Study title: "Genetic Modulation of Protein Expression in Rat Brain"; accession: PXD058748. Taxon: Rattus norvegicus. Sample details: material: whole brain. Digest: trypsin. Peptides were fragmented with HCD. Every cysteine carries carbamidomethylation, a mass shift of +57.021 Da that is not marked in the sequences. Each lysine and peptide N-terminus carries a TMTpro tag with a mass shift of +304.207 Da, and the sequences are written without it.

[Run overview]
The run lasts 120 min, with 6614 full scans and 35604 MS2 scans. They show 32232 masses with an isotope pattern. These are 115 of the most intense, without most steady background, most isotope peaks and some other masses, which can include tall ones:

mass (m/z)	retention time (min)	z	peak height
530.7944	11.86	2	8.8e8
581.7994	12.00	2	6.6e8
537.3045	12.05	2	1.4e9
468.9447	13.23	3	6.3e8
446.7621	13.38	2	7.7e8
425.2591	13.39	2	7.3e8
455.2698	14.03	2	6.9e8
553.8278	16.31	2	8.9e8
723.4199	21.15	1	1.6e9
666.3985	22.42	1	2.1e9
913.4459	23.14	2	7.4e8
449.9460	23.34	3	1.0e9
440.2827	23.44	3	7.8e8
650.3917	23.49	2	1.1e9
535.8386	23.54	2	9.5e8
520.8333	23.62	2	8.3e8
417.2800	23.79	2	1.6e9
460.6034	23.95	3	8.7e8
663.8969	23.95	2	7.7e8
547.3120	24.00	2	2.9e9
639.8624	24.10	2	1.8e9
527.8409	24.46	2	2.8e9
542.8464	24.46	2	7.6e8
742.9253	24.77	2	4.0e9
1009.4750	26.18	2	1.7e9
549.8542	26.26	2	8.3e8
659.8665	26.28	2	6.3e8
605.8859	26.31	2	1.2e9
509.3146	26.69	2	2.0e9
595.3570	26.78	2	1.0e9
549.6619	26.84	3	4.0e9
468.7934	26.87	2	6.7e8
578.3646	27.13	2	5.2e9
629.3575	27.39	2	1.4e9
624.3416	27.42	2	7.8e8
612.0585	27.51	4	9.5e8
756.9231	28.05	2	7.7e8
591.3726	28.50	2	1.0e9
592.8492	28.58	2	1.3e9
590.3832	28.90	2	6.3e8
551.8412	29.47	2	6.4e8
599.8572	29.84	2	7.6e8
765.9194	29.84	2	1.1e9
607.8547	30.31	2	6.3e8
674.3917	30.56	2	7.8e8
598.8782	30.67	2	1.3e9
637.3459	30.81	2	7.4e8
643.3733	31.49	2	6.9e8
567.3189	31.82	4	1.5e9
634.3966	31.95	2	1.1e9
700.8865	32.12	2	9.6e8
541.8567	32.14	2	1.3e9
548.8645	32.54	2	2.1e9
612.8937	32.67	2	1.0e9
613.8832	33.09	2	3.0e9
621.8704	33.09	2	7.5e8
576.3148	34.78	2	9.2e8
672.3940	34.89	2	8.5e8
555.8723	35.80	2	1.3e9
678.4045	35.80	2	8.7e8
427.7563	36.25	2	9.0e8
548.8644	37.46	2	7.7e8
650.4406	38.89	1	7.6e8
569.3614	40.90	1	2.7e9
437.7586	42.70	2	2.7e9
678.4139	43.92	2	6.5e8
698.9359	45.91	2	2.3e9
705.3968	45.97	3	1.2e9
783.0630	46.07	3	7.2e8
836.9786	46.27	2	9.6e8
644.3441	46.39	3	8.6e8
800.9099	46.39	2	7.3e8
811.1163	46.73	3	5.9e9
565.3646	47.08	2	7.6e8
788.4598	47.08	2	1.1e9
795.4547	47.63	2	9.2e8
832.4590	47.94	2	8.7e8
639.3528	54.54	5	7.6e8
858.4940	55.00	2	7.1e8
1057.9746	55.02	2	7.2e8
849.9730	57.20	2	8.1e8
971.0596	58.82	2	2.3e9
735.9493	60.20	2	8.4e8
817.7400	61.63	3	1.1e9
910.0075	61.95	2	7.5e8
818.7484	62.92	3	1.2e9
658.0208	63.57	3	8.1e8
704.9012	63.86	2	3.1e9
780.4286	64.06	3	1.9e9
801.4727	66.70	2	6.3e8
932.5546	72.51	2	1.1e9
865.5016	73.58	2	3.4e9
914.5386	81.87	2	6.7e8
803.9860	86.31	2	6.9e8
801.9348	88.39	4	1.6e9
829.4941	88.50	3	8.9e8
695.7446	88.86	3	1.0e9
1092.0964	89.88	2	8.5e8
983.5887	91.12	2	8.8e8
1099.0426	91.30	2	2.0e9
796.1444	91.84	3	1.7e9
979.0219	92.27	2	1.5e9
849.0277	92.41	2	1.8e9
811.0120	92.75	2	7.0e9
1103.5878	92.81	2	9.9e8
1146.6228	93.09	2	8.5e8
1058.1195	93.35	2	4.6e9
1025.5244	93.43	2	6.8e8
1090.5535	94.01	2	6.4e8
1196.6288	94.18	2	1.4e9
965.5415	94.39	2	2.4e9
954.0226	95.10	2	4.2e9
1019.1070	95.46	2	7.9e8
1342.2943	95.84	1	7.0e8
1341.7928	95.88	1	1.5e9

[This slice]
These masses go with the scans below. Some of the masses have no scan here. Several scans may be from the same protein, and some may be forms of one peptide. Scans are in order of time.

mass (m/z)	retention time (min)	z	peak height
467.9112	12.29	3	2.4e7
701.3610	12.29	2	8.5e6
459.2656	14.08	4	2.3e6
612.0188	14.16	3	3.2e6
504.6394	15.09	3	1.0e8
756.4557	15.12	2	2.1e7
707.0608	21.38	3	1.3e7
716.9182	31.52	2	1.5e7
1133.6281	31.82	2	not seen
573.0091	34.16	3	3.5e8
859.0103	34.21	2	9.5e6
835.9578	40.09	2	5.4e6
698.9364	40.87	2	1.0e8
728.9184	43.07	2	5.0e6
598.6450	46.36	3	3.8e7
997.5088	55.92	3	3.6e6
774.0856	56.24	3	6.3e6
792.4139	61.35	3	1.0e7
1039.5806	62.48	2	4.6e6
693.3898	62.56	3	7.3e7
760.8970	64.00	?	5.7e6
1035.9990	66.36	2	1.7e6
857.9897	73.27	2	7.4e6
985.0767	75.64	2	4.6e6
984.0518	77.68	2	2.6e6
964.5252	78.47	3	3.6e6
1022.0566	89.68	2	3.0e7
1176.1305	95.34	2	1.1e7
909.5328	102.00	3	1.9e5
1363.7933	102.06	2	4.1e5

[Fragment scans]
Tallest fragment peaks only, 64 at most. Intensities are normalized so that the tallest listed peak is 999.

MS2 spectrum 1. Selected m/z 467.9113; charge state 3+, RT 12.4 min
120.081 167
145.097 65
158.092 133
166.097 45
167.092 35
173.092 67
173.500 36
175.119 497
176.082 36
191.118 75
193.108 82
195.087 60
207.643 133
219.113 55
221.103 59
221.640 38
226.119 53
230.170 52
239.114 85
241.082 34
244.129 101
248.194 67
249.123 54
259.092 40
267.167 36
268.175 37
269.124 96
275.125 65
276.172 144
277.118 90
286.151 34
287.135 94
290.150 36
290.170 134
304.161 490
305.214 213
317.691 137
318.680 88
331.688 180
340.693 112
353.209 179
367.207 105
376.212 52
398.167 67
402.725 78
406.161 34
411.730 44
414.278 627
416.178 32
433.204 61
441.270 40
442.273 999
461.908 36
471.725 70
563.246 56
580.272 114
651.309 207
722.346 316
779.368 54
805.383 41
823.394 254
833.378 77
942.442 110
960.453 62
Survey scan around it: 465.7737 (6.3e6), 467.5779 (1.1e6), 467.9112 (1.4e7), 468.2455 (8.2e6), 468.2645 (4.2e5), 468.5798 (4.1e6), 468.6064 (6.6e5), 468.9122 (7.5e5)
Proposed peptides: {"HHTAAFEER": "99%"}
Protein: Plectin (Plec, P30427)
Fragment assignments:
| m/z | ion |
|---|---|
| 120.081 | imm F |
| 145.097 | int(TA-CO) |
| 158.092 | y_1-NH3+ |
| 173.092 | int(TA) |
| 175.119 | y_1+ |
| 191.118 | int(AF-CO) |
| 219.113 | int(AF) |
| 221.103 | int(HT-H2O) |
| 221.640 | b_1++ |
| 226.119 | int(TAA-H2O) |
| 239.114 | int(HT) |
| 241.082 | int(EE-H2O) |
| 244.129 | int(TAA) |
| 249.123 | int(FE-CO) |
| 259.092 | int(EE) |
| 277.118 | int(FE) |
| 286.151 | y_2-H2O+ |
| 287.135 | y_2-NH3+ |
| 290.150 | int(AAF) |
| 290.170 | b_2++ |
| 304.161 | y_2+ |
| 305.214 | whole tag |
| 331.688 | b_3-H2O++ |
| 340.693 | b_3++ |
| 367.207 | b_4-H2O++ |
| 376.212 | b_4++ |
| 402.725 | b_5-H2O++ |
| 406.161 | int(FEE) |
| 411.730 | b_5++ |
| 414.278 | a_1+ |
| 416.178 | y_3-NH3+ |
| 433.204 | y_3+ |
| 442.273 | b_1+ |
| 461.908 | p-H2O+++ |
| 471.725 | y_8-H2O++ |
| 563.246 | y_4-NH3+ |
| 580.272 | y_4+ |
| 651.309 | y_5+ |
| 722.346 | y_6+ |
| 805.383 | y_7-H2O+ |
| 823.394 | y_7+ |
| 942.442 | y_8-H2O+ |
| 960.453 | y_8+ |

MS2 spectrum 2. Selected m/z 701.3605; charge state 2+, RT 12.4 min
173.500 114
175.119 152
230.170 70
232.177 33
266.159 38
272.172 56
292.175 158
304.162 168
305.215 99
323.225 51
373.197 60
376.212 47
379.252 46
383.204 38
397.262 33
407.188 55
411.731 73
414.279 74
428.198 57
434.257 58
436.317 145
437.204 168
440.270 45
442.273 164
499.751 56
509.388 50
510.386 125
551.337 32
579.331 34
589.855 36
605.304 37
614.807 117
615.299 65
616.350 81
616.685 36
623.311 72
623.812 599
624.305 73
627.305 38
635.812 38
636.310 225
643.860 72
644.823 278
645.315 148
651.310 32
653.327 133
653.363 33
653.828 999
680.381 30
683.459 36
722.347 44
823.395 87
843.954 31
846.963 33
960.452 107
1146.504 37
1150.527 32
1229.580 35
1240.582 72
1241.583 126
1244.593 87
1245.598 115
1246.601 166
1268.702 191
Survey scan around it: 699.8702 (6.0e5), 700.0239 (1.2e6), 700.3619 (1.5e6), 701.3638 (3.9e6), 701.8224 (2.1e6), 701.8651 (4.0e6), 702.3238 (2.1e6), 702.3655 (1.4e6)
The same neutral mass as scan 1, in a different charge state and at about the same time. Recurring here: that scan's b_4++, b_5++, y_1+, y_2+, y_5+, y_6+, y_7+ and y_8+.
Proposed peptides: {"HHTAAFEER": "99%"}
Protein: Plectin (Plec, P30427)
Fragment assignments:
| m/z | ion |
|---|---|
| 175.119 | y_1+ |
| 304.162 | y_2+ |
| 305.215 | whole tag |
| 376.212 | b_4++ |
| 411.731 | b_5++ |
| 414.279 | a_1+ |
| 442.273 | b_1+ |
| 551.337 | a_2+ |
| 579.331 | b_2+ |
| 605.304 | b_8-H2O++ |
| 651.310 | y_5+ |
| 680.381 | b_3+ |
| 722.347 | y_6+ |
| 823.395 | y_7+ |
| 960.452 | y_8+ |

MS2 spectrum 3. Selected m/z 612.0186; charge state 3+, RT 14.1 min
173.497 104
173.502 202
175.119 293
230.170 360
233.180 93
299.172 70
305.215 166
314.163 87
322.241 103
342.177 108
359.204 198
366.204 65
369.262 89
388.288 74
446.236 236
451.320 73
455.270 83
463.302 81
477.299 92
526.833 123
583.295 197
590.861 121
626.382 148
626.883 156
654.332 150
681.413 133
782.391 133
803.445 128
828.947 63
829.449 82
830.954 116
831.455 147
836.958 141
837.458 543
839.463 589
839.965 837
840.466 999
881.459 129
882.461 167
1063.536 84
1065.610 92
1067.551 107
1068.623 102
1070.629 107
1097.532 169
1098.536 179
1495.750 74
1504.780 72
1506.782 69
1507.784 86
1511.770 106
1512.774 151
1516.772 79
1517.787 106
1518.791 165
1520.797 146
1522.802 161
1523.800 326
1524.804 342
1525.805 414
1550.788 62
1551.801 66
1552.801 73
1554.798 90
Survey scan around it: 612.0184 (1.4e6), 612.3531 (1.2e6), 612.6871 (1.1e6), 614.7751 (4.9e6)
Proposed peptides: {"KSEVQAHSPSR": "99%"}
Protein: a variant or close relative of Microtubule-associated protein 2 (Map2, P15146)
Fragment assignments:
| m/z | ion |
|---|---|
| 175.119 | y_1+ |
| 305.215 | whole tag |
| 342.177 | y_3-NH3+ |
| 359.204 | y_3+ |
| 369.262 | b_1++ |
| 446.236 | y_4+ |
| 477.299 | b_3++ |
| 526.833 | b_4++ |
| 583.295 | y_5+ |
| 590.861 | b_5++ |
| 626.382 | b_6++ |
| 626.883 | b_6++ isotope |
| 654.332 | y_6+ |
| 782.391 | y_7+ |
| 881.459 | y_8+ |
| 1097.532 | y_10+ |
| 1098.536 | y_10+ isotope |

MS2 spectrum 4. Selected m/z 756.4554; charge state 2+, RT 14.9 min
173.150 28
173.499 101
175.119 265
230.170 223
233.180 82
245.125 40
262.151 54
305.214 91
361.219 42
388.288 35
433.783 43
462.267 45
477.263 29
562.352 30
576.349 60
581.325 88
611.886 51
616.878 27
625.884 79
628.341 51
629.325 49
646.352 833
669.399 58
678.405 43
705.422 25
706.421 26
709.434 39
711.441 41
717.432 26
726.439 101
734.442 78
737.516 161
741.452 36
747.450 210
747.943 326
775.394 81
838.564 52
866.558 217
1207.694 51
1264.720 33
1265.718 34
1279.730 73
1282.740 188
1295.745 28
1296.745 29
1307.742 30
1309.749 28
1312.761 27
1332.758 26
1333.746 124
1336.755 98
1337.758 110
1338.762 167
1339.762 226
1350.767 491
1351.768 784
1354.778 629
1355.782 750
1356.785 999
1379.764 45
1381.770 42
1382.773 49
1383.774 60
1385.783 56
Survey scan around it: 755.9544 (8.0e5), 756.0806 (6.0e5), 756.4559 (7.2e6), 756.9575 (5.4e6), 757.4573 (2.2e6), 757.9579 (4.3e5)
Proposed peptides: {"KEPSTVSR": "99%"}
Protein: Microtubule-associated protein 2 (Map2, P15146)
Fragment assignments:
| m/z | ion |
|---|---|
| 175.119 | y_1+ |
| 245.125 | y_2-NH3+ |
| 262.151 | y_2+ |
| 305.214 | whole tag |
| 361.219 | y_3+ |
| 462.267 | y_4+ |
| 576.349 | b_5++ |
| 616.878 | b_6-H2O++ |
| 625.884 | b_6++ |
| 628.341 | y_6-H2O+ |
| 629.325 | y_6-NH3+ |
| 646.352 | y_6+ |
| 669.399 | b_7++ |
| 737.516 | b_1+ |
| 747.450 | p-H2O++ |
| 747.943 | p-NH3++ |
| 775.394 | y_7+ |
| 838.564 | a_2+ |
| 866.558 | b_2+ |

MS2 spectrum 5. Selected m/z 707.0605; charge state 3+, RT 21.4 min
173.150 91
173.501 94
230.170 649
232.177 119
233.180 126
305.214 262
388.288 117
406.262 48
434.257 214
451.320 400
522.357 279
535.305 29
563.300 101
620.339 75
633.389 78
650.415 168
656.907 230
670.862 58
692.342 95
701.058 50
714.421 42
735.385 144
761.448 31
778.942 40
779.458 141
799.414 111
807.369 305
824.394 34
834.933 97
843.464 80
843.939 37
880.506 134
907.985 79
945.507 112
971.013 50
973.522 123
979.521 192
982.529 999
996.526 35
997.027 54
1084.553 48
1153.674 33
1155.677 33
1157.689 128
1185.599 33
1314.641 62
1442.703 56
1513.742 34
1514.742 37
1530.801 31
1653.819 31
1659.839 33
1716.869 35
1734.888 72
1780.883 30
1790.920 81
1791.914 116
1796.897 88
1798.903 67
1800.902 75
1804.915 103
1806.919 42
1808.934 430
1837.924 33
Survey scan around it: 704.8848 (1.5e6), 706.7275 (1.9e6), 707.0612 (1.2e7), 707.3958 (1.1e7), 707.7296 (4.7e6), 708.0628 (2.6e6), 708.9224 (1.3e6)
Proposed peptides: {"EEEDKTEQAK": "99%"}
Protein: Microtubule-associated protein 2 (Map2, P15146)
Fragment assignments:
| m/z | ion |
|---|---|
| 305.214 | whole tag |
| 406.262 | a_1+ |
| 434.257 | b_1+ |
| 451.320 | y_1+ |
| 522.357 | y_2+ |
| 535.305 | a_2+ |
| 563.300 | b_2+ |
| 620.339 | b_5++ |
| 633.389 | y_3-NH3+ |
| 650.415 | y_3+ |
| 656.907 | y_6++ |
| 670.862 | b_6++ |
| 692.342 | b_3+ |
| 701.058 | p-H2O+++ |
| 714.421 | y_7++ |
| 735.385 | b_7++ |
| 761.448 | y_4-H2O+ |
| 778.942 | y_8++ |
| 779.458 | y_4+ |
| 799.414 | b_8++ |
| 807.369 | b_4+ |
| 834.933 | b_9++ |
| 843.464 | y_9++ |
| 880.506 | y_5+ |

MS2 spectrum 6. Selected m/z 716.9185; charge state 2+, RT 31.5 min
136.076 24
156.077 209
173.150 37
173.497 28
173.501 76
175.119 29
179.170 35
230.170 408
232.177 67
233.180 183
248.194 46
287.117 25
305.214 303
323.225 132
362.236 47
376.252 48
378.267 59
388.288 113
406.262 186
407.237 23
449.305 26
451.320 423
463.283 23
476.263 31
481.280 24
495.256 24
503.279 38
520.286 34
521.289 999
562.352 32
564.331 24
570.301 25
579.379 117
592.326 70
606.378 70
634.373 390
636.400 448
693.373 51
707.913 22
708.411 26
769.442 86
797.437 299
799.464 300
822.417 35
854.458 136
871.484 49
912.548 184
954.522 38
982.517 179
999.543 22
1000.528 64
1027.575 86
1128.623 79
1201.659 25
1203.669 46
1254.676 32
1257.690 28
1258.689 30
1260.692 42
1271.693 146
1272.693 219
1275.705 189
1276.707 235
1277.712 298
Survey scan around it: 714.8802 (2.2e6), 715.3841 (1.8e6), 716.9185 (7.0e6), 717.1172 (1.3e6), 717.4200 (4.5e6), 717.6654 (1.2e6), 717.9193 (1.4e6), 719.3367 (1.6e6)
Proposed peptides: {"TDIYGQK": "99%"}
Protein: Teneurin transmembrane protein 1 (Tenm1, A0ABK0LR19)
Fragment assignments:
| m/z | ion |
|---|---|
| 136.076 | imm Y |
| 305.214 | whole tag |
| 378.267 | a_1+ |
| 406.262 | b_1+ |
| 451.320 | y_1+ |
| 503.279 | b_2-H2O+ |
| 521.289 | b_2+ |
| 562.352 | y_2-NH3+ |
| 579.379 | y_2+ |
| 606.378 | a_3+ |
| 634.373 | b_3+ |
| 636.400 | y_3+ |
| 707.913 | p-H2O++ |
| 708.411 | p-NH3++ |
| 769.442 | a_4+ |
| 797.437 | b_4+ |
| 799.464 | y_4+ |
| 854.458 | b_5+ |
| 912.548 | y_5+ |
| 954.522 | a_6+ |
| 982.517 | b_6+ |
| 1027.575 | y_6+ |

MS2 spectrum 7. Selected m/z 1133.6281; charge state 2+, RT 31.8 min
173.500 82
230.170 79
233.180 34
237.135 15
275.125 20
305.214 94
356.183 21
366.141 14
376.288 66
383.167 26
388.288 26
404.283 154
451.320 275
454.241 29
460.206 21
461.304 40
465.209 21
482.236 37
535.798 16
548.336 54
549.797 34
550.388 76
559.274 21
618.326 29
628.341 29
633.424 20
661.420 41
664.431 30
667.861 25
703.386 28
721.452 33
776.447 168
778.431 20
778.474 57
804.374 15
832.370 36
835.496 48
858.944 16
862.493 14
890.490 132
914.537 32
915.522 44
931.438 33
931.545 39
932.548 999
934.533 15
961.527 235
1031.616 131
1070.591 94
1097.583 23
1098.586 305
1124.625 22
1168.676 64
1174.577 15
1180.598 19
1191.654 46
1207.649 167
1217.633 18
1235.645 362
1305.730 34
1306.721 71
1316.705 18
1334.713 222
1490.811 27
Proposed peptides: {"VGSLDNAHHVPGGGNVK": "99%"}
Protein: Microtubule-associated protein 2 (Map2, P15146)
Fragment assignments:
| m/z | ion |
|---|---|
| 237.135 | int(HV) |
| 275.125 | int(HH) |
| 305.214 | whole tag |
| 376.288 | a_1+ |
| 383.167 | int(PGGGN) |
| 404.283 | b_1+ |
| 451.320 | y_1+ |
| 460.206 | int(NAHH) |
| 461.304 | b_2+ |
| 482.236 | int(PGGGNV) |
| 548.336 | b_3+ |
| 549.797 | b_8++ |
| 550.388 | y_2+ |
| 618.326 | b_9++ |
| 633.424 | a_4+ |
| 661.420 | b_4+ |
| 664.431 | y_3+ |
| 667.861 | b_10++ |
| 721.452 | y_4+ |
| 776.447 | b_5+ |
| 778.474 | y_5+ |
| 835.496 | y_6+ |
| 858.944 | b_15++ |
| 862.493 | a_6+ |
| 890.490 | b_6+ |
| 915.522 | y_7-NH3+ |
| 932.548 | y_7+ |
| 961.527 | b_7+ |
| 1031.616 | y_8+ |
| 1070.591 | a_8+ |
| 1098.586 | b_8+ |
| 1124.625 | p-H2O++ |
| 1168.676 | y_9+ |
| 1207.649 | a_9+ |
| 1217.633 | b_9-H2O+ |
| 1235.645 | b_9+ |
| 1305.730 | y_10+ |
| 1306.721 | a_10+ |
| 1316.705 | b_10-H2O+ |
| 1334.713 | b_10+ |
| 1490.811 | y_12+ |

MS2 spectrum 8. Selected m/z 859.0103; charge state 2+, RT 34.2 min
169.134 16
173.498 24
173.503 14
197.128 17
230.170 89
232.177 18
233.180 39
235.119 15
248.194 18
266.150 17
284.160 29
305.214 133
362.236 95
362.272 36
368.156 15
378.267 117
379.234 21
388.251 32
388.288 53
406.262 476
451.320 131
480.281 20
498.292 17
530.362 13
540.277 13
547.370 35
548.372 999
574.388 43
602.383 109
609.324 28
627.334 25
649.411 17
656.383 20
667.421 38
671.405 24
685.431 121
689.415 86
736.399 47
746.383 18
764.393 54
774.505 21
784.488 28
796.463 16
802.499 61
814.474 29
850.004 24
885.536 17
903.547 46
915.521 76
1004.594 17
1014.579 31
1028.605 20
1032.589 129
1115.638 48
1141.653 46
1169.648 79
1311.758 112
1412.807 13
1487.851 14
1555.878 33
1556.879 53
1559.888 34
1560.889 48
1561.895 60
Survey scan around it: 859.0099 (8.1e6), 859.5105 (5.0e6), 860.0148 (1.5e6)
Proposed peptides: {"TPVSITEHPK": "99%"}
Protein: Cytoplasmic dynein 1 heavy chain 1 (Dync1h1, P38650)
Fragment assignments:
| m/z | ion |
|---|---|
| 169.134 | int(PV-CO) |
| 197.128 | int(PV) |
| 235.119 | int(HP) |
| 266.150 | int(PVS-H2O) |
| 284.160 | int(PVS) |
| 305.214 | whole tag |
| 368.156 | int(TEH) |
| 378.267 | a_1+ |
| 406.262 | b_1+ |
| 451.320 | y_1+ |
| 498.292 | int(PVSIT) |
| 530.362 | y_2-H2O+ |
| 548.372 | y_2+ |
| 574.388 | a_3+ |
| 602.383 | b_3+ |
| 627.334 | int(PVSITE) |
| 656.383 | y_9++ |
| 667.421 | y_3-H2O+ |
| 671.405 | b_4-H2O+ |
| 685.431 | y_3+ |
| 689.415 | b_4+ |
| 774.505 | a_5+ |
| 784.488 | b_5-H2O+ |
| 796.463 | y_4-H2O+ |
| 802.499 | b_5+ |
| 814.474 | y_4+ |
| 850.004 | p-H2O++ |
| 885.536 | b_6-H2O+ |
| 903.547 | b_6+ |
| 915.521 | y_5+ |
| 1004.594 | a_7+ |
| 1014.579 | b_7-H2O+ |
| 1028.605 | y_6+ |
| 1032.589 | b_7+ |
| 1115.638 | y_7+ |
| 1141.653 | a_8+ |
| 1169.648 | b_8+ |
| 1311.758 | y_9+ |

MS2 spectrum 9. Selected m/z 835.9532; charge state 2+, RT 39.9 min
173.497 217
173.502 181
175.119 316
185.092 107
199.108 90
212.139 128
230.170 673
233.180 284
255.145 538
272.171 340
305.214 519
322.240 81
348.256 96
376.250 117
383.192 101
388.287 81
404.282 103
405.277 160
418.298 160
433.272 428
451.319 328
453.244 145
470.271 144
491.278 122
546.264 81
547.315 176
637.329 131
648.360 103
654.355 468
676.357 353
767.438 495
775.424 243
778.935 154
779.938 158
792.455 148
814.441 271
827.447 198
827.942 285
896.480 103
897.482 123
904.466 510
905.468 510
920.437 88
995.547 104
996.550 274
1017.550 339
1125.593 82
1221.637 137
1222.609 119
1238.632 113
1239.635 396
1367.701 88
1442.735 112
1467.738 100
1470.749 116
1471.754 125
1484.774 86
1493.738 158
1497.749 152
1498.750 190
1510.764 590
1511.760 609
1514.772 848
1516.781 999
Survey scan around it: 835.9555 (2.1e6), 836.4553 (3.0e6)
Proposed peptides: {"QNEVEIPSPTPR": "99%"}
Protein: 3',5'-cyclic-AMP phosphodiesterase 4A (Pde4a, P54748)
Fragment assignments:
| m/z | ion |
|---|---|
| 175.119 | y_1+ |
| 255.145 | y_2-NH3+ |
| 272.171 | y_2+ |
| 305.214 | whole tag |
| 383.192 | int(PSPT) |
| 405.277 | a_1+ |
| 433.272 | b_1+ |
| 453.244 | y_4-NH3+ |
| 470.271 | y_4+ |
| 547.315 | b_2+ |
| 637.329 | y_6-NH3+ |
| 648.360 | a_3+ |
| 654.355 | y_6+ |
| 676.357 | b_3+ |
| 767.438 | y_7+ |
| 775.424 | b_4+ |
| 827.447 | p-NH3++ |
| 827.942 | p-NH3++ isotope |
| 896.480 | y_8+ |
| 904.466 | b_5+ |
| 905.468 | b_5+ isotope |
| 995.547 | y_9+ |
| 1017.550 | b_6+ |
| 1238.632 | y_11+ |

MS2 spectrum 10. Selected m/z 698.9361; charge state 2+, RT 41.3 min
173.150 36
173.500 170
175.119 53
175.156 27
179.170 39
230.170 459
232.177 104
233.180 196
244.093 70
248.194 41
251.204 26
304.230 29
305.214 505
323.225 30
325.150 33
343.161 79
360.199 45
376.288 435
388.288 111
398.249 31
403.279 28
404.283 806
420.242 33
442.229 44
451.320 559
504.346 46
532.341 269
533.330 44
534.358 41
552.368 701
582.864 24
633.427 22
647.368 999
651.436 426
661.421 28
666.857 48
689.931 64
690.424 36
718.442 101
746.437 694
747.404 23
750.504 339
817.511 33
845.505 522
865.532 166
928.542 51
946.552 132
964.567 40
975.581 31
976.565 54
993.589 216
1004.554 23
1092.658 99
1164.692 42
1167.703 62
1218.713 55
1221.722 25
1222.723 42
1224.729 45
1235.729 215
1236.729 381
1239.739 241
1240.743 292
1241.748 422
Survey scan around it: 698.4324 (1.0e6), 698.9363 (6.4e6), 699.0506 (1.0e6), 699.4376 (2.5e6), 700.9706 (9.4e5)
Proposed peptides: {"VQDVVTK": "99%"}
Protein: Heat shock protein 75 kDa, mitochondrial (Trap1, Q5XHZ0)
Fragment assignments:
| m/z | ion |
|---|---|
| 244.093 | int(QD) |
| 305.214 | whole tag |
| 343.161 | int(QDV) |
| 376.288 | a_1+ |
| 404.283 | b_1+ |
| 442.229 | int(QDVV) |
| 451.320 | y_1+ |
| 504.346 | a_2+ |
| 532.341 | b_2+ |
| 534.358 | y_2-H2O+ |
| 552.368 | y_2+ |
| 633.427 | y_3-H2O+ |
| 647.368 | b_3+ |
| 651.436 | y_3+ |
| 689.931 | p-H2O++ |
| 690.424 | p-NH3++ |
| 718.442 | a_4+ |
| 746.437 | b_4+ |
| 750.504 | y_4+ |
| 817.511 | a_5+ |
| 845.505 | b_5+ |
| 865.532 | y_5+ |
| 928.542 | b_6-H2O+ |
| 946.552 | b_6+ |
| 975.581 | y_6-H2O+ |
| 976.565 | y_6-NH3+ |
| 993.589 | y_6+ |

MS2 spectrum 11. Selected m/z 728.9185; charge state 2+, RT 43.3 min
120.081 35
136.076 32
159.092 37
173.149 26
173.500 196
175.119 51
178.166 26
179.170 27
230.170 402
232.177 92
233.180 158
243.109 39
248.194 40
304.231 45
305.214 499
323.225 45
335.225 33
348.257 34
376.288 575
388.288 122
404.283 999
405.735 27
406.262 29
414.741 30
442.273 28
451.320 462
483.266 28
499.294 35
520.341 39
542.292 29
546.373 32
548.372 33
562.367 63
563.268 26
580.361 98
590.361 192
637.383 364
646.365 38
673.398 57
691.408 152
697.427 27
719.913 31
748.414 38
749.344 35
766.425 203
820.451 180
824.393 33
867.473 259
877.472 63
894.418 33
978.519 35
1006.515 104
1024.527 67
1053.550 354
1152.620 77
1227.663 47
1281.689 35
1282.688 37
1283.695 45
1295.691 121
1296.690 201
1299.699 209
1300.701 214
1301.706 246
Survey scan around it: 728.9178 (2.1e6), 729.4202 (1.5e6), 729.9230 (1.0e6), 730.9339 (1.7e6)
Proposed peptides: {"VWTEGEK": "99%"}
Protein: Teneurin transmembrane protein 1 (Tenm1, A0ABK0LR19)
Fragment assignments:
| m/z | ion |
|---|---|
| 159.092 | imm W |
| 305.214 | whole tag |
| 376.288 | a_1+ |
| 404.283 | b_1+ |
| 451.320 | y_1+ |
| 562.367 | a_2+ |
| 580.361 | y_2+ |
| 590.361 | b_2+ |
| 637.383 | y_3+ |
| 673.398 | b_3-H2O+ |
| 691.408 | b_3+ |
| 719.913 | p-H2O++ |
| 748.414 | y_4-H2O+ |
| 766.425 | y_4+ |
| 820.451 | b_4+ |
| 867.473 | y_5+ |
| 877.472 | b_5+ |
| 978.519 | a_6+ |
| 1006.515 | b_6+ |
| 1053.550 | y_6+ |

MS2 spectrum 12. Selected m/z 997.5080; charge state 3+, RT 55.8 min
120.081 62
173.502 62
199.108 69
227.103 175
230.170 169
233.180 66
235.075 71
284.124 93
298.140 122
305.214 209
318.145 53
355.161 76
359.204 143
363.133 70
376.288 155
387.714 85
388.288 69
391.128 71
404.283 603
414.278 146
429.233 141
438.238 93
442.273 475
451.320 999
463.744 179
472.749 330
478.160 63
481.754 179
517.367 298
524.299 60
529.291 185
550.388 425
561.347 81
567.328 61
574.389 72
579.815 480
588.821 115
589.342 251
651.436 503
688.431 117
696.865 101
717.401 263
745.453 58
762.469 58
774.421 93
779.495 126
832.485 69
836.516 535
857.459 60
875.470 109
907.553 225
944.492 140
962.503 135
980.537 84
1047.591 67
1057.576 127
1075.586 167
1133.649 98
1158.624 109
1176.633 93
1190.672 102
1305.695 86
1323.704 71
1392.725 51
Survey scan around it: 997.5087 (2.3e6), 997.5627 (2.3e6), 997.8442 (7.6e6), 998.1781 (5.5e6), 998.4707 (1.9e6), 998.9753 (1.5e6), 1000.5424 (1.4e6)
Proposed peptides: {"HFQGTSITFSM(+15.99)QDGPEAGQTVK": "99%"}
Protein: Bis(5'-adenosyl)-triphosphatase (Fhit, Q9JIX3)
Fragment assignments:
| m/z | ion |
|---|---|
| 120.081 | imm F |
| 199.108 | int(PE-CO) |
| 227.103 | int(PE) |
| 235.075 | int(SM(+15.99)) |
| 284.124 | int(GPE) |
| 298.140 | int(PEA) |
| 305.214 | whole tag |
| 355.161 | int(GPEA) |
| 359.204 | b_3++ |
| 363.133 | int(SM(+15.99)Q) |
| 387.714 | b_4++ |
| 391.128 | int(M(+15.99)QD) |
| 414.278 | a_1+ |
| 429.233 | b_5-H2O++ |
| 438.238 | b_5++ |
| 442.273 | b_1+ |
| 451.320 | y_1+ |
| 472.749 | b_6-H2O++ |
| 478.160 | int(SM(+15.99)QD) |
| 481.754 | b_6++ |
| 529.291 | b_7-H2O++ |
| 550.388 | y_2+ |
| 561.347 | a_2+ |
| 567.328 | y_8++ |
| 579.815 | b_8-H2O++ |
| 588.821 | b_8++ |
| 589.342 | b_2+ |
| 651.436 | y_3+ |
| 696.865 | b_10-H2O++ |
| 717.401 | b_3+ |
| 762.469 | y_4-NH3+ |
| 774.421 | b_4+ |
| 779.495 | y_4+ |
| 836.516 | y_5+ |
| 857.459 | b_5-H2O+ |
| 875.470 | b_5+ |
| 907.553 | y_6+ |
| 944.492 | b_6-H2O+ |
| 962.503 | b_6+ |
| 1047.591 | a_7+ |
| 1057.576 | b_7-H2O+ |
| 1075.586 | b_7+ |
| 1133.649 | y_8+ |
| 1158.624 | b_8-H2O+ |
| 1176.633 | b_8+ |
| 1190.672 | y_9+ |
| 1305.695 | y_10+ |
| 1323.704 | b_9+ |
| 1392.725 | b_10-H2O+ |

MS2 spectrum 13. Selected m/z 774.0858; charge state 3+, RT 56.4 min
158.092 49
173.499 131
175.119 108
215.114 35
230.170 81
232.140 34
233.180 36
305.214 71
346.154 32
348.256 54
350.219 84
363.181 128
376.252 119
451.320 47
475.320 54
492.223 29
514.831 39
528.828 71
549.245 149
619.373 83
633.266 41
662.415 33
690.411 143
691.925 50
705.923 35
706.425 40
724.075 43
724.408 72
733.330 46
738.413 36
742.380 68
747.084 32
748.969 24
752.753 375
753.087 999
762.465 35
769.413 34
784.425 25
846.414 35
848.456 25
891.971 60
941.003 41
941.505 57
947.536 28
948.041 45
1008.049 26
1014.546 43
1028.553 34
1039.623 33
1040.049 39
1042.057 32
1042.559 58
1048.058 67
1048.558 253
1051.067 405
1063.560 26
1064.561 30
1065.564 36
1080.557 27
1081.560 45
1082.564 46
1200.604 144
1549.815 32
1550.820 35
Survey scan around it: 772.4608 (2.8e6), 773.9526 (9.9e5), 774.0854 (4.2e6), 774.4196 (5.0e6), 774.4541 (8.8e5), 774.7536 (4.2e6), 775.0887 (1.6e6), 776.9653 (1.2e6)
Proposed peptides: {"AVSGAPLRPGTVLGTM(+15.99)EMGR": "99%"}
Protein: Aflatoxin B1 aldehyde reductase member 2 (Akr7a2, Q8CG45)
Fragment assignments:
| m/z | ion |
|---|---|
| 158.092 | y_1-NH3+ |
| 175.119 | y_1+ |
| 215.114 | y_2-NH3+ |
| 232.140 | y_2+ |
| 305.214 | whole tag |
| 346.154 | y_3-NH3+ |
| 348.256 | a_1+ |
| 363.181 | y_3+ |
| 376.252 | b_1+ |
| 475.320 | b_2+ |
| 492.223 | y_4+ |
| 528.828 | b_8++ |
| 619.373 | b_4+ |
| 662.415 | a_5+ |
| 690.411 | b_5+ |
| 705.923 | b_12++ |
| 706.425 | b_12++ isotope |
| 733.330 | y_7-CH4SO+ |
| 752.753 | p-CH4SO+++ |
| 762.465 | b_13++ |
| 846.414 | y_8-CH4SO+ |
| 1039.623 | b_8-NH3+ |
| 1064.561 | b_19-H2O++ |
| 1200.604 | y_12-CH4SO+ |

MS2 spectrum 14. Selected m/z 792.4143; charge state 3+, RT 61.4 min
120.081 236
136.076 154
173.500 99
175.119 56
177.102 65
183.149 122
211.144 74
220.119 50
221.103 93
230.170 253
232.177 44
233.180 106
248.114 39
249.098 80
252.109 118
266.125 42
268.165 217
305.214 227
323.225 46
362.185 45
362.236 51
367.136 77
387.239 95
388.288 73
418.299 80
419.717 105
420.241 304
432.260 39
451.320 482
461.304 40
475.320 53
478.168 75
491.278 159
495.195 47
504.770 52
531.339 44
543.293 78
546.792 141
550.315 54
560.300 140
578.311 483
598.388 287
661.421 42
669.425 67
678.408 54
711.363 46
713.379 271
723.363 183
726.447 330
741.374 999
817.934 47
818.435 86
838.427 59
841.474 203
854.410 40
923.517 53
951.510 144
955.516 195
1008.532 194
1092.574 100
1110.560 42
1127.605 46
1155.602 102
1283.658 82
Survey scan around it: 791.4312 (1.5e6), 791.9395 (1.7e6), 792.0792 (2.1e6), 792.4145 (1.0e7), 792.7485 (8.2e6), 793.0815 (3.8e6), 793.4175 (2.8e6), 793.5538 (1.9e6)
Proposed peptides: {"DASYPLGFQHNDGAFK": "99%"}
Protein: Tudor domain-containing protein 3 (Tdrd3, Q66HC1)
Fragment assignments:
| m/z | ion |
|---|---|
| 120.081 | imm F |
| 136.076 | imm Y |
| 183.149 | int(PL-CO) |
| 211.144 | int(PL) |
| 252.109 | int(HN) |
| 266.125 | int(QH) |
| 268.165 | int(PLG) |
| 305.214 | whole tag |
| 367.136 | int(HND) |
| 420.241 | b_1+ |
| 451.320 | y_1+ |
| 491.278 | b_2+ |
| 495.195 | int(QHND) |
| 543.293 | int(PLGFQ) |
| 546.792 | y_7++ |
| 550.315 | a_3+ |
| 560.300 | b_3-H2O+ |
| 578.311 | b_3+ |
| 598.388 | y_2+ |
| 669.425 | y_3+ |
| 713.379 | a_4+ |
| 723.363 | b_4-H2O+ |
| 726.447 | y_4+ |
| 741.374 | b_4+ |
| 817.934 | y_12++ |
| 818.435 | y_12++ isotope |
| 838.427 | b_5+ |
| 841.474 | y_5+ |
| 923.517 | a_6+ |
| 951.510 | b_6+ |
| 955.516 | y_6+ |
| 1008.532 | b_7+ |
| 1092.574 | y_7+ |
| 1127.605 | a_8+ |
| 1155.602 | b_8+ |
| 1283.658 | b_9+ |

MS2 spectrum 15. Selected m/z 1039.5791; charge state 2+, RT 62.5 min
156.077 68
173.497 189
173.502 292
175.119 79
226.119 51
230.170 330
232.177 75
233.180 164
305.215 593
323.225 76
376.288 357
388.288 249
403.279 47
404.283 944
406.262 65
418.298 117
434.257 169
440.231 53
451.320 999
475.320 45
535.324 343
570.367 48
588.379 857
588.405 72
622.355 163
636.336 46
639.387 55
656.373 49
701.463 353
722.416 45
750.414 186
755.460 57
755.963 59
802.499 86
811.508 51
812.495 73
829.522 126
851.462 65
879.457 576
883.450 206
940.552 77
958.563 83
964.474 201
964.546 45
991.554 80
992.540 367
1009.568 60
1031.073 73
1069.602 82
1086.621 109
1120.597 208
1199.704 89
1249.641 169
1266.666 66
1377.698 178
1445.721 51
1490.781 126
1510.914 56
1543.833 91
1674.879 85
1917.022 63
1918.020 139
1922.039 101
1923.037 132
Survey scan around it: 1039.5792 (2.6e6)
Proposed peptides: {"VMSQEIQEQLHK": "99%"}
Protein: Cytoplasmic dynein 1 heavy chain 1 (Dync1h1, P38650)
Fragment assignments:
| m/z | ion |
|---|---|
| 305.215 | whole tag |
| 376.288 | a_1+ |
| 404.283 | b_1+ |
| 451.320 | y_1+ |
| 535.324 | b_2+ |
| 570.367 | y_2-H2O+ |
| 588.379 | y_2+ |
| 622.355 | b_3+ |
| 701.463 | y_3+ |
| 722.416 | a_4+ |
| 750.414 | b_4+ |
| 811.508 | y_4-H2O+ |
| 812.495 | y_4-NH3+ |
| 829.522 | y_4+ |
| 851.462 | a_5+ |
| 879.457 | b_5+ |
| 940.552 | y_5-H2O+ |
| 958.563 | y_5+ |
| 964.546 | a_6+ |
| 992.540 | b_6+ |
| 1031.073 | p-NH3++ |
| 1069.602 | y_6-NH3+ |
| 1086.621 | y_6+ |
| 1120.597 | b_7+ |
| 1199.704 | y_7+ |
| 1249.641 | b_8+ |
| 1377.698 | b_9+ |
| 1490.781 | b_10+ |
| 1543.833 | y_10+ |
| 1674.879 | y_11+ |

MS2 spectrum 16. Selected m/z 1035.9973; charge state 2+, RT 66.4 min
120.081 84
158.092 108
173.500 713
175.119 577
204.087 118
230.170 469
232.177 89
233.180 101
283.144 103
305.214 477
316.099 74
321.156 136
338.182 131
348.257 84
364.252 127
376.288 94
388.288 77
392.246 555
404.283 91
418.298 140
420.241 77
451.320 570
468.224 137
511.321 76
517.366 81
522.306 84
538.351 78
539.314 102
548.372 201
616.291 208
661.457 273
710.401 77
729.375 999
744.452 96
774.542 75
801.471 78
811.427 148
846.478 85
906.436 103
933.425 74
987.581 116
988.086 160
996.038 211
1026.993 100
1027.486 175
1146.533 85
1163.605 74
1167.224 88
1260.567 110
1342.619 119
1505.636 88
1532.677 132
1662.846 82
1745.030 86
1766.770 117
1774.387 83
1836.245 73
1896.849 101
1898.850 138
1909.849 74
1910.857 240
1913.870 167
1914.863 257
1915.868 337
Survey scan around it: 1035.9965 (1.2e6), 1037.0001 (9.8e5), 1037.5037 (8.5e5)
Proposed peptides: {"SFGSQNSNTDIMFYR": "99%"}
Protein: Ryanodine receptor 2 (Ryr2, B0LPN4)
Fragment assignments:
| m/z | ion |
|---|---|
| 120.081 | imm F |
| 158.092 | y_1-NH3+ |
| 175.119 | y_1+ |
| 305.214 | whole tag |
| 321.156 | y_2-NH3+ |
| 338.182 | y_2+ |
| 364.252 | a_1+ |
| 392.246 | b_1+ |
| 468.224 | y_3-NH3+ |
| 511.321 | a_2+ |
| 539.314 | b_2+ |
| 616.291 | y_4+ |
| 729.375 | y_5+ |
| 811.427 | b_5+ |
| 1026.993 | p-H2O++ |
| 1027.486 | p-NH3++ |
| 1146.533 | y_9+ |
| 1260.567 | y_10+ |
| 1342.619 | b_10+ |
| 1532.677 | y_13+ |

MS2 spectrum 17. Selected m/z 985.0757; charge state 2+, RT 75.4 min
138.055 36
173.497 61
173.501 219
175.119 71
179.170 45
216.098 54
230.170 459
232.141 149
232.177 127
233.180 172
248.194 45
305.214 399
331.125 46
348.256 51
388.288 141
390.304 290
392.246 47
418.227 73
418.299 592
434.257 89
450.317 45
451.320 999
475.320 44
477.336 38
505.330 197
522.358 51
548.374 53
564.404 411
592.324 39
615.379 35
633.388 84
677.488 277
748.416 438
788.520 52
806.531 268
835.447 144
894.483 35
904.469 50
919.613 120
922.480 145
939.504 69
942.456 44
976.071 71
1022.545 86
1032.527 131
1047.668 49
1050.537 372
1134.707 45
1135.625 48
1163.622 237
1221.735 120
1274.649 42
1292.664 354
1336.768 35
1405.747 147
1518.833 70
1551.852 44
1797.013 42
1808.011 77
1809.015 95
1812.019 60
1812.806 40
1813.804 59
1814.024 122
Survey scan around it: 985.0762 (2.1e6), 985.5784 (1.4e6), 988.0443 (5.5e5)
Proposed peptides: {"LSQDSSQIELLK": "99%"}
Protein: Ryanodine receptor 2 (Ryr2, B0LPN4)
Fragment assignments:
| m/z | ion |
|---|---|
| 216.098 | int(SQ) |
| 305.214 | whole tag |
| 331.125 | int(SQD) |
| 390.304 | a_1+ |
| 418.299 | b_1+ |
| 451.320 | y_1+ |
| 477.336 | a_2+ |
| 505.330 | b_2+ |
| 564.404 | y_2+ |
| 615.379 | b_3-H2O+ |
| 633.388 | b_3+ |
| 677.488 | y_3+ |
| 748.416 | b_4+ |
| 788.520 | y_4-H2O+ |
| 806.531 | y_4+ |
| 835.447 | b_5+ |
| 894.483 | a_6+ |
| 904.469 | b_6-H2O+ |
| 919.613 | y_5+ |
| 922.480 | b_6+ |
| 976.071 | p-H2O++ |
| 1022.545 | a_7+ |
| 1032.527 | b_7-H2O+ |
| 1047.668 | y_6+ |
| 1050.537 | b_7+ |
| 1134.707 | y_7+ |
| 1135.625 | a_8+ |
| 1163.622 | b_8+ |
| 1221.735 | y_8+ |
| 1274.649 | b_9-H2O+ |
| 1292.664 | b_9+ |
| 1336.768 | y_9+ |
| 1405.747 | b_10+ |
| 1518.833 | b_11+ |
| 1551.852 | y_11+ |

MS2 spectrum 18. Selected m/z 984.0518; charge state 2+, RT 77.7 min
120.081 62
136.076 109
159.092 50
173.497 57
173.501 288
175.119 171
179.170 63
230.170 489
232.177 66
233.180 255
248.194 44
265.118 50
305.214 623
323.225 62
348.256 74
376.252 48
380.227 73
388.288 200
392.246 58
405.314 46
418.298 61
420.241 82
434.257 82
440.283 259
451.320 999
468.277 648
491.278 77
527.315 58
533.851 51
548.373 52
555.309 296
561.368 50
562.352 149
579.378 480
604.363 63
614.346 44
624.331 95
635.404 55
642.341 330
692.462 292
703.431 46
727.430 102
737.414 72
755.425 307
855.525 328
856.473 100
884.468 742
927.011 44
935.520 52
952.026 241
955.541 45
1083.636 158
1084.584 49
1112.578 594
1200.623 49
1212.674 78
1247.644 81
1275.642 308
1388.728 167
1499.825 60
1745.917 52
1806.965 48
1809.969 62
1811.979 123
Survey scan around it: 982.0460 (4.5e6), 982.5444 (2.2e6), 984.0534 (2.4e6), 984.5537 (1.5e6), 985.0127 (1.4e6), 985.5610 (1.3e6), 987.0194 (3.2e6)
Proposed peptides: {"YSSLEVEYLQK": "99%"}
Protein: Nuclear pore complex protein Nup133 (Nup133, D3Z8B2)
Fragment assignments:
| m/z | ion |
|---|---|
| 136.076 | imm Y |
| 305.214 | whole tag |
| 440.283 | a_1+ |
| 451.320 | y_1+ |
| 468.277 | b_1+ |
| 527.315 | a_2+ |
| 555.309 | b_2+ |
| 561.368 | y_2-H2O+ |
| 562.352 | y_2-NH3+ |
| 579.378 | y_2+ |
| 614.346 | a_3+ |
| 624.331 | b_3-H2O+ |
| 642.341 | b_3+ |
| 692.462 | y_3+ |
| 727.430 | a_4+ |
| 737.414 | b_4-H2O+ |
| 755.425 | b_4+ |
| 855.525 | y_4+ |
| 856.473 | a_5+ |
| 884.468 | b_5+ |
| 1083.636 | y_6+ |
| 1084.584 | a_7+ |
| 1112.578 | b_7+ |
| 1212.674 | y_7+ |
| 1247.644 | a_8+ |
| 1275.642 | b_8+ |
| 1388.728 | b_9+ |
| 1499.825 | y_10+ |

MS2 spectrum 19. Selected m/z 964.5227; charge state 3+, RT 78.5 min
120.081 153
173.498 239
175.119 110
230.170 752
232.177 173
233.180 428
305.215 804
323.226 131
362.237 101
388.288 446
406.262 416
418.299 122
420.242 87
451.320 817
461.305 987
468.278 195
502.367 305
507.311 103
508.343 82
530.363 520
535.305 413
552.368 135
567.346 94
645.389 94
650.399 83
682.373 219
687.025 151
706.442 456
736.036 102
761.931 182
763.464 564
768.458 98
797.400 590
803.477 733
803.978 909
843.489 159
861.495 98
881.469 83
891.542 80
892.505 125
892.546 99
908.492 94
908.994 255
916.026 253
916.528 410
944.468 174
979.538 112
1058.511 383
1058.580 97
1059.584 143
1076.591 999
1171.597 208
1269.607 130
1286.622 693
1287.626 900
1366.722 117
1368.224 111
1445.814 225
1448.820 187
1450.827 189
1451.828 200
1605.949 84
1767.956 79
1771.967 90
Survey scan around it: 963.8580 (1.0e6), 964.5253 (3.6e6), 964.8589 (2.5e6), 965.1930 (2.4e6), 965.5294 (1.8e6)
Proposed peptides: {"TEFDFNIDPKPSEGPGTK": "99%"}
Protein: Cyclin-dependent kinase-like 5 (Cdkl5, A0ABK0LP10)
Fragment assignments:
| m/z | ion |
|---|---|
| 120.081 | imm F |
| 305.215 | whole tag |
| 406.262 | b_1+ |
| 451.320 | y_1+ |
| 502.367 | int(PK-CO) |
| 507.311 | a_2+ |
| 530.363 | int(PK) |
| 535.305 | b_2+ |
| 552.368 | y_2+ |
| 645.389 | int(DPK) |
| 682.373 | b_3+ |
| 706.442 | y_4+ |
| 763.464 | y_5+ |
| 797.400 | b_4+ |
| 803.477 | y_10++ |
| 803.978 | y_10++ isotope |
| 843.489 | int(PKPSE) |
| 892.505 | y_6+ |
| 908.492 | b_10++ |
| 944.468 | b_5+ |
| 979.538 | y_7+ |
| 1058.511 | b_6+ |
| 1058.580 | y_8-H2O+ |
| 1076.591 | y_8+ |
| 1171.597 | b_7+ |
| 1269.607 | b_8-NH3+ |
| 1286.622 | b_8+ |
| 1287.626 | b_8+ isotope |
| 1605.949 | y_10+ |

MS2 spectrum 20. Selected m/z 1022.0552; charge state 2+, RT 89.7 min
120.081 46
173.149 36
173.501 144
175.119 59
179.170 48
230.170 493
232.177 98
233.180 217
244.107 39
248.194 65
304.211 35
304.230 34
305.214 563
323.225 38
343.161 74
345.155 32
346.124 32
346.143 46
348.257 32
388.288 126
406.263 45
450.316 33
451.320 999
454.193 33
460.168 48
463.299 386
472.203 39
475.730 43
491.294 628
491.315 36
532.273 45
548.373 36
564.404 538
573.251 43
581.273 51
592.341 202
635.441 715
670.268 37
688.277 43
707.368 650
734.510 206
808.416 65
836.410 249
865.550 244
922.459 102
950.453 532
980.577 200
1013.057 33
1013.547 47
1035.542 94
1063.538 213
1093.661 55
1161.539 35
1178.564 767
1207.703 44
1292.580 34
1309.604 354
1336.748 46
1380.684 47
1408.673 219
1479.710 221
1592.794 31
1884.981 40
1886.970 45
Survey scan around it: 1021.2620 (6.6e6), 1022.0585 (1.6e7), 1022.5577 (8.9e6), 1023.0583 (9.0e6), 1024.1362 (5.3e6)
Proposed peptides: {"WTDENIDMVALK": "99%"}
Protein: Cytoplasmic dynein 1 heavy chain 1 (Dync1h1, P38650)
Fragment assignments:
| m/z | ion |
|---|---|
| 305.214 | whole tag |
| 343.161 | int(NID) |
| 346.124 | int(TDE) |
| 346.143 | int(DMV) |
| 451.320 | y_1+ |
| 460.168 | int(TDEN) |
| 463.299 | a_1+ |
| 472.203 | int(DENI) |
| 491.294 | b_1+ |
| 564.404 | y_2+ |
| 592.341 | b_2+ |
| 635.441 | y_3+ |
| 707.368 | b_3+ |
| 734.510 | y_4+ |
| 808.416 | a_4+ |
| 836.410 | b_4+ |
| 865.550 | y_5+ |
| 922.459 | a_5+ |
| 950.453 | b_5+ |
| 980.577 | y_6+ |
| 1013.057 | p-H2O++ |
| 1013.547 | p-NH3++ |
| 1035.542 | a_6+ |
| 1063.538 | b_6+ |
| 1093.661 | y_7+ |
| 1161.539 | b_7-NH3+ |
| 1178.564 | b_7+ |
| 1207.703 | y_8+ |
| 1292.580 | b_8-NH3+ |
| 1309.604 | b_8+ |
| 1336.748 | y_9+ |
| 1380.684 | a_9+ |
| 1408.673 | b_9+ |
| 1479.710 | b_10+ |
| 1592.794 | b_11+ |

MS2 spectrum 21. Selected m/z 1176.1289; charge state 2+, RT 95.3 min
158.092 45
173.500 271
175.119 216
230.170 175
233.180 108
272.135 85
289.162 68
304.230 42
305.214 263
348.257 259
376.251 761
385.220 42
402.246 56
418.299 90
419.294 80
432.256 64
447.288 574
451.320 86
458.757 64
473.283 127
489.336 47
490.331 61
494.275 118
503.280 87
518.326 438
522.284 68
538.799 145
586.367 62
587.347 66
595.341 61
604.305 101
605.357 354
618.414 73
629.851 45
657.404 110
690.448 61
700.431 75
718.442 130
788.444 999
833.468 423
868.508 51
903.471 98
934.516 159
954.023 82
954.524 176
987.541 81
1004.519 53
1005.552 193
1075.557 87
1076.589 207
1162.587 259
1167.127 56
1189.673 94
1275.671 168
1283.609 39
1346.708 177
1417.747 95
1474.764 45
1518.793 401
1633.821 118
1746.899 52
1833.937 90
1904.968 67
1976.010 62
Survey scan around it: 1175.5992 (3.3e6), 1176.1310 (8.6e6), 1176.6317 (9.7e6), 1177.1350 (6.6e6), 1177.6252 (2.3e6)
Proposed peptides: {"AAASLDTAALSATDMALALNR": "99%"}
Protein: Ryanodine receptor 2 (Ryr2, B0LPN4)
Fragment assignments:
| m/z | ion |
|---|---|
| 158.092 | y_1-NH3+ |
| 175.119 | y_1+ |
| 272.135 | y_2-NH3+ |
| 289.162 | y_2+ |
| 305.214 | whole tag |
| 348.257 | a_1+ |
| 376.251 | b_1+ |
| 385.220 | y_3-NH3+ |
| 402.246 | y_3+ |
| 419.294 | a_2+ |
| 447.288 | b_2+ |
| 473.283 | y_4+ |
| 490.331 | a_3+ |
| 518.326 | b_3+ |
| 586.367 | y_5+ |
| 587.347 | b_4-H2O+ |
| 605.357 | b_4+ |
| 657.404 | y_6+ |
| 690.448 | a_5+ |
| 700.431 | b_5-H2O+ |
| 718.442 | b_5+ |
| 788.444 | y_7+ |
| 833.468 | b_6+ |
| 903.471 | y_8+ |
| 934.516 | b_7+ |
| 987.541 | b_8-H2O+ |
| 1004.519 | y_9+ |
| 1005.552 | b_8+ |
| 1075.557 | y_10+ |
| 1076.589 | b_9+ |
| 1162.587 | y_11+ |
| 1167.127 | p-H2O++ |
| 1189.673 | b_10+ |
| 1275.671 | y_12+ |
| 1346.708 | y_13+ |
| 1417.747 | y_14+ |
| 1518.793 | y_15+ |
| 1633.821 | y_16+ |
| 1746.899 | y_17+ |
| 1833.937 | y_18+ |
| 1904.968 | y_19+ |
| 1976.010 | y_20+ |

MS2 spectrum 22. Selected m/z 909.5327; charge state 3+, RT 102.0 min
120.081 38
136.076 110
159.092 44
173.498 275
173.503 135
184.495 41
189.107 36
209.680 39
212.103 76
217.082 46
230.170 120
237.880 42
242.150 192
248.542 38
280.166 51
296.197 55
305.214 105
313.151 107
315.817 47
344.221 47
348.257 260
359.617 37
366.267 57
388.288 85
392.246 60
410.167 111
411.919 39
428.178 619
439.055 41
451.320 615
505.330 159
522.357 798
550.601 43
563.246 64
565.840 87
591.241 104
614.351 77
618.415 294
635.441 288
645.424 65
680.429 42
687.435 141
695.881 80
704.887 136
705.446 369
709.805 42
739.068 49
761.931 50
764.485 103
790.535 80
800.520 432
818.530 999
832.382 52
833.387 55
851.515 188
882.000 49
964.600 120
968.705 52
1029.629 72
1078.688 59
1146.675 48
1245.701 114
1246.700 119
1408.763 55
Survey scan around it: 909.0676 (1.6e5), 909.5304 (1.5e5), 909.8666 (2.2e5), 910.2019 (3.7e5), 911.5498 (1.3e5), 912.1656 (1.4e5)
Proposed peptides: {"SLLSLPNTDYIQLLSEIAK": "99%"}
Protein: Interferon-inducible double-stranded RNA-dependent protein kinase activator A (Prkra, Q4V8C7)
Fragment assignments:
| m/z | ion |
|---|---|
| 136.076 | imm Y |
| 212.103 | int(PN) |
| 217.082 | int(TD) |
| 242.150 | int(IQ) |
| 305.214 | whole tag |
| 313.151 | int(PNT) |
| 392.246 | b_1+ |
| 428.178 | int(PNTD) |
| 451.320 | y_1+ |
| 505.330 | b_2+ |
| 522.357 | y_2+ |
| 591.241 | int(PNTDY) |
| 618.415 | b_3+ |
| 635.441 | y_3+ |
| 687.435 | b_4-H2O+ |
| 705.446 | b_4+ |
| 764.485 | y_4+ |
| 790.535 | a_5+ |
| 800.520 | b_5-H2O+ |
| 818.530 | b_5+ |
| 851.515 | y_5+ |
| 964.600 | y_6+ |
| 1029.629 | b_7+ |
| 1245.701 | b_9+ |
| 1246.700 | b_9+ isotope |
| 1408.763 | b_10+ |

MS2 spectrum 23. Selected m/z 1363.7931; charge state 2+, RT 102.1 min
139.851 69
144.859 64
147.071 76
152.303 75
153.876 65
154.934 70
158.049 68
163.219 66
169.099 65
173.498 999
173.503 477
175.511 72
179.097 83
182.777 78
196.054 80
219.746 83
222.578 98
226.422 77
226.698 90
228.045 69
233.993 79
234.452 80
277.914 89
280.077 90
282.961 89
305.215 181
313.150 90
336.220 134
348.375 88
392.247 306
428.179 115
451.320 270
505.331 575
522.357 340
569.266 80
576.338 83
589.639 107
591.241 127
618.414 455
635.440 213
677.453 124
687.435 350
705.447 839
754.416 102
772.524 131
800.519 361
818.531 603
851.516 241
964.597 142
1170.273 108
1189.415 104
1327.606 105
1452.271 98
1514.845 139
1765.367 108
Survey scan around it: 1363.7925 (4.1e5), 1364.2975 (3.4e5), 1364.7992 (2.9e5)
The same neutral mass as scan 22, at another charge and at about the same time. The peaks in common include that scan's b_3+, b_4+, b_5+, y_1+, y_2+, y_3+, y_5+ and y_6+.
Proposed peptides: {"SLLSLPNTDYIQLLSEIAK": "99%"}
Protein: Interferon-inducible double-stranded RNA-dependent protein kinase activator A (Prkra, Q4V8C7)
Fragment assignments:
| m/z | ion |
|---|---|
| 305.215 | whole tag |
| 313.150 | int(PNT) |
| 392.247 | b_1+ |
| 428.179 | int(PNTD) |
| 451.320 | y_1+ |
| 505.331 | b_2+ |
| 522.357 | y_2+ |
| 591.241 | int(PNTDY) |
| 618.414 | b_3+ |
| 635.440 | y_3+ |
| 677.453 | a_4+ |
| 687.435 | b_4-H2O+ |
| 705.447 | b_4+ |
| 800.519 | b_5-H2O+ |
| 818.531 | b_5+ |
| 851.516 | y_5+ |
| 964.597 | y_6+ |

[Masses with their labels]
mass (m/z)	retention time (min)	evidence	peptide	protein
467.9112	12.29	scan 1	HHTAAFEER	Plec
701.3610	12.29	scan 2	HHTAAFEER	Plec
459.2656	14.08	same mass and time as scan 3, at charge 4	KSEVQAHSPSR	a variant or close relative of Map2
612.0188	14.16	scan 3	KSEVQAHSPSR	a variant or close relative of Map2
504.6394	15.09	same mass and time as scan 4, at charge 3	KEPSTVSR	Map2
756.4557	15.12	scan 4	KEPSTVSR	Map2
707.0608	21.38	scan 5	EEEDKTEQAK	Map2
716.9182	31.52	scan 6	TDIYGQK	Tenm1
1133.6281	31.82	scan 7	VGSLDNAHHVPGGGNVK	Map2
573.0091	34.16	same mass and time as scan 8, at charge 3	TPVSITEHPK	Dync1h1
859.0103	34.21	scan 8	TPVSITEHPK	Dync1h1
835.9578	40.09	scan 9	QNEVEIPSPTPR	Pde4a
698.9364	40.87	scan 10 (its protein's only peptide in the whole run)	VQDVVTK	Trap1 (rests on one peptide)
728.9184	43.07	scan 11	VWTEGEK	Tenm1
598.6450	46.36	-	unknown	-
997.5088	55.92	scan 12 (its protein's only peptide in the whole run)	HFQGTSITFSM(+15.99)QDGPEAGQTVK	Fhit (rests on one peptide)
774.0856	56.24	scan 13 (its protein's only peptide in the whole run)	AVSGAPLRPGTVLGTM(+15.99)EMGR	Akr7a2 (rests on one peptide)
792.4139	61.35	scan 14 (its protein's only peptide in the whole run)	DASYPLGFQHNDGAFK	Tdrd3 (rests on one peptide)
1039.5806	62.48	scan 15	VMSQEIQEQLHK	Dync1h1
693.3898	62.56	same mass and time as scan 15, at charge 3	VMSQEIQEQLHK	Dync1h1
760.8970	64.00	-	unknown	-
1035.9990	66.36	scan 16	SFGSQNSNTDIMFYR	Ryr2
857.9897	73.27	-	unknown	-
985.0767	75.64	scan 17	LSQDSSQIELLK	Ryr2
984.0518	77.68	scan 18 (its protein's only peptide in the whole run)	YSSLEVEYLQK	Nup133 (rests on one peptide)
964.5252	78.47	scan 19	TEFDFNIDPKPSEGPGTK	Cdkl5
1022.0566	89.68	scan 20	WTDENIDMVALK	Dync1h1
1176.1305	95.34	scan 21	AAASLDTAALSATDMALALNR	Ryr2
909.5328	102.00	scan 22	SLLSLPNTDYIQLLSEIAK	Prkra
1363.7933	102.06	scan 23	SLLSLPNTDYIQLLSEIAK	Prkra

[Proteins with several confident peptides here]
- Scans 3, 4, 5 and 7: 4 peptides of Microtubule-associated protein 2 (Map2, P15146) or of its close relatives.
- Scans 6 and 11: 2 peptides of Teneurin transmembrane protein 1 (Tenm1, A0ABK0LR19). These scans cover residues 1085-1091 and 2711-2717 of its 2761 residues.
- Scans 8, 15 and 20: 3 peptides of Cytoplasmic dynein 1 heavy chain 1 (Dync1h1, P38650). These scans cover residues 1686-1695, 2843-2854 and 3253-3264 of its 4644 residues.
- Scans 16, 17 and 21: 3 peptides of Ryanodine receptor 2 (Ryr2, B0LPN4). These scans cover residues 1282-1296, 2490-2510 and 3946-3957 of its 4955 residues.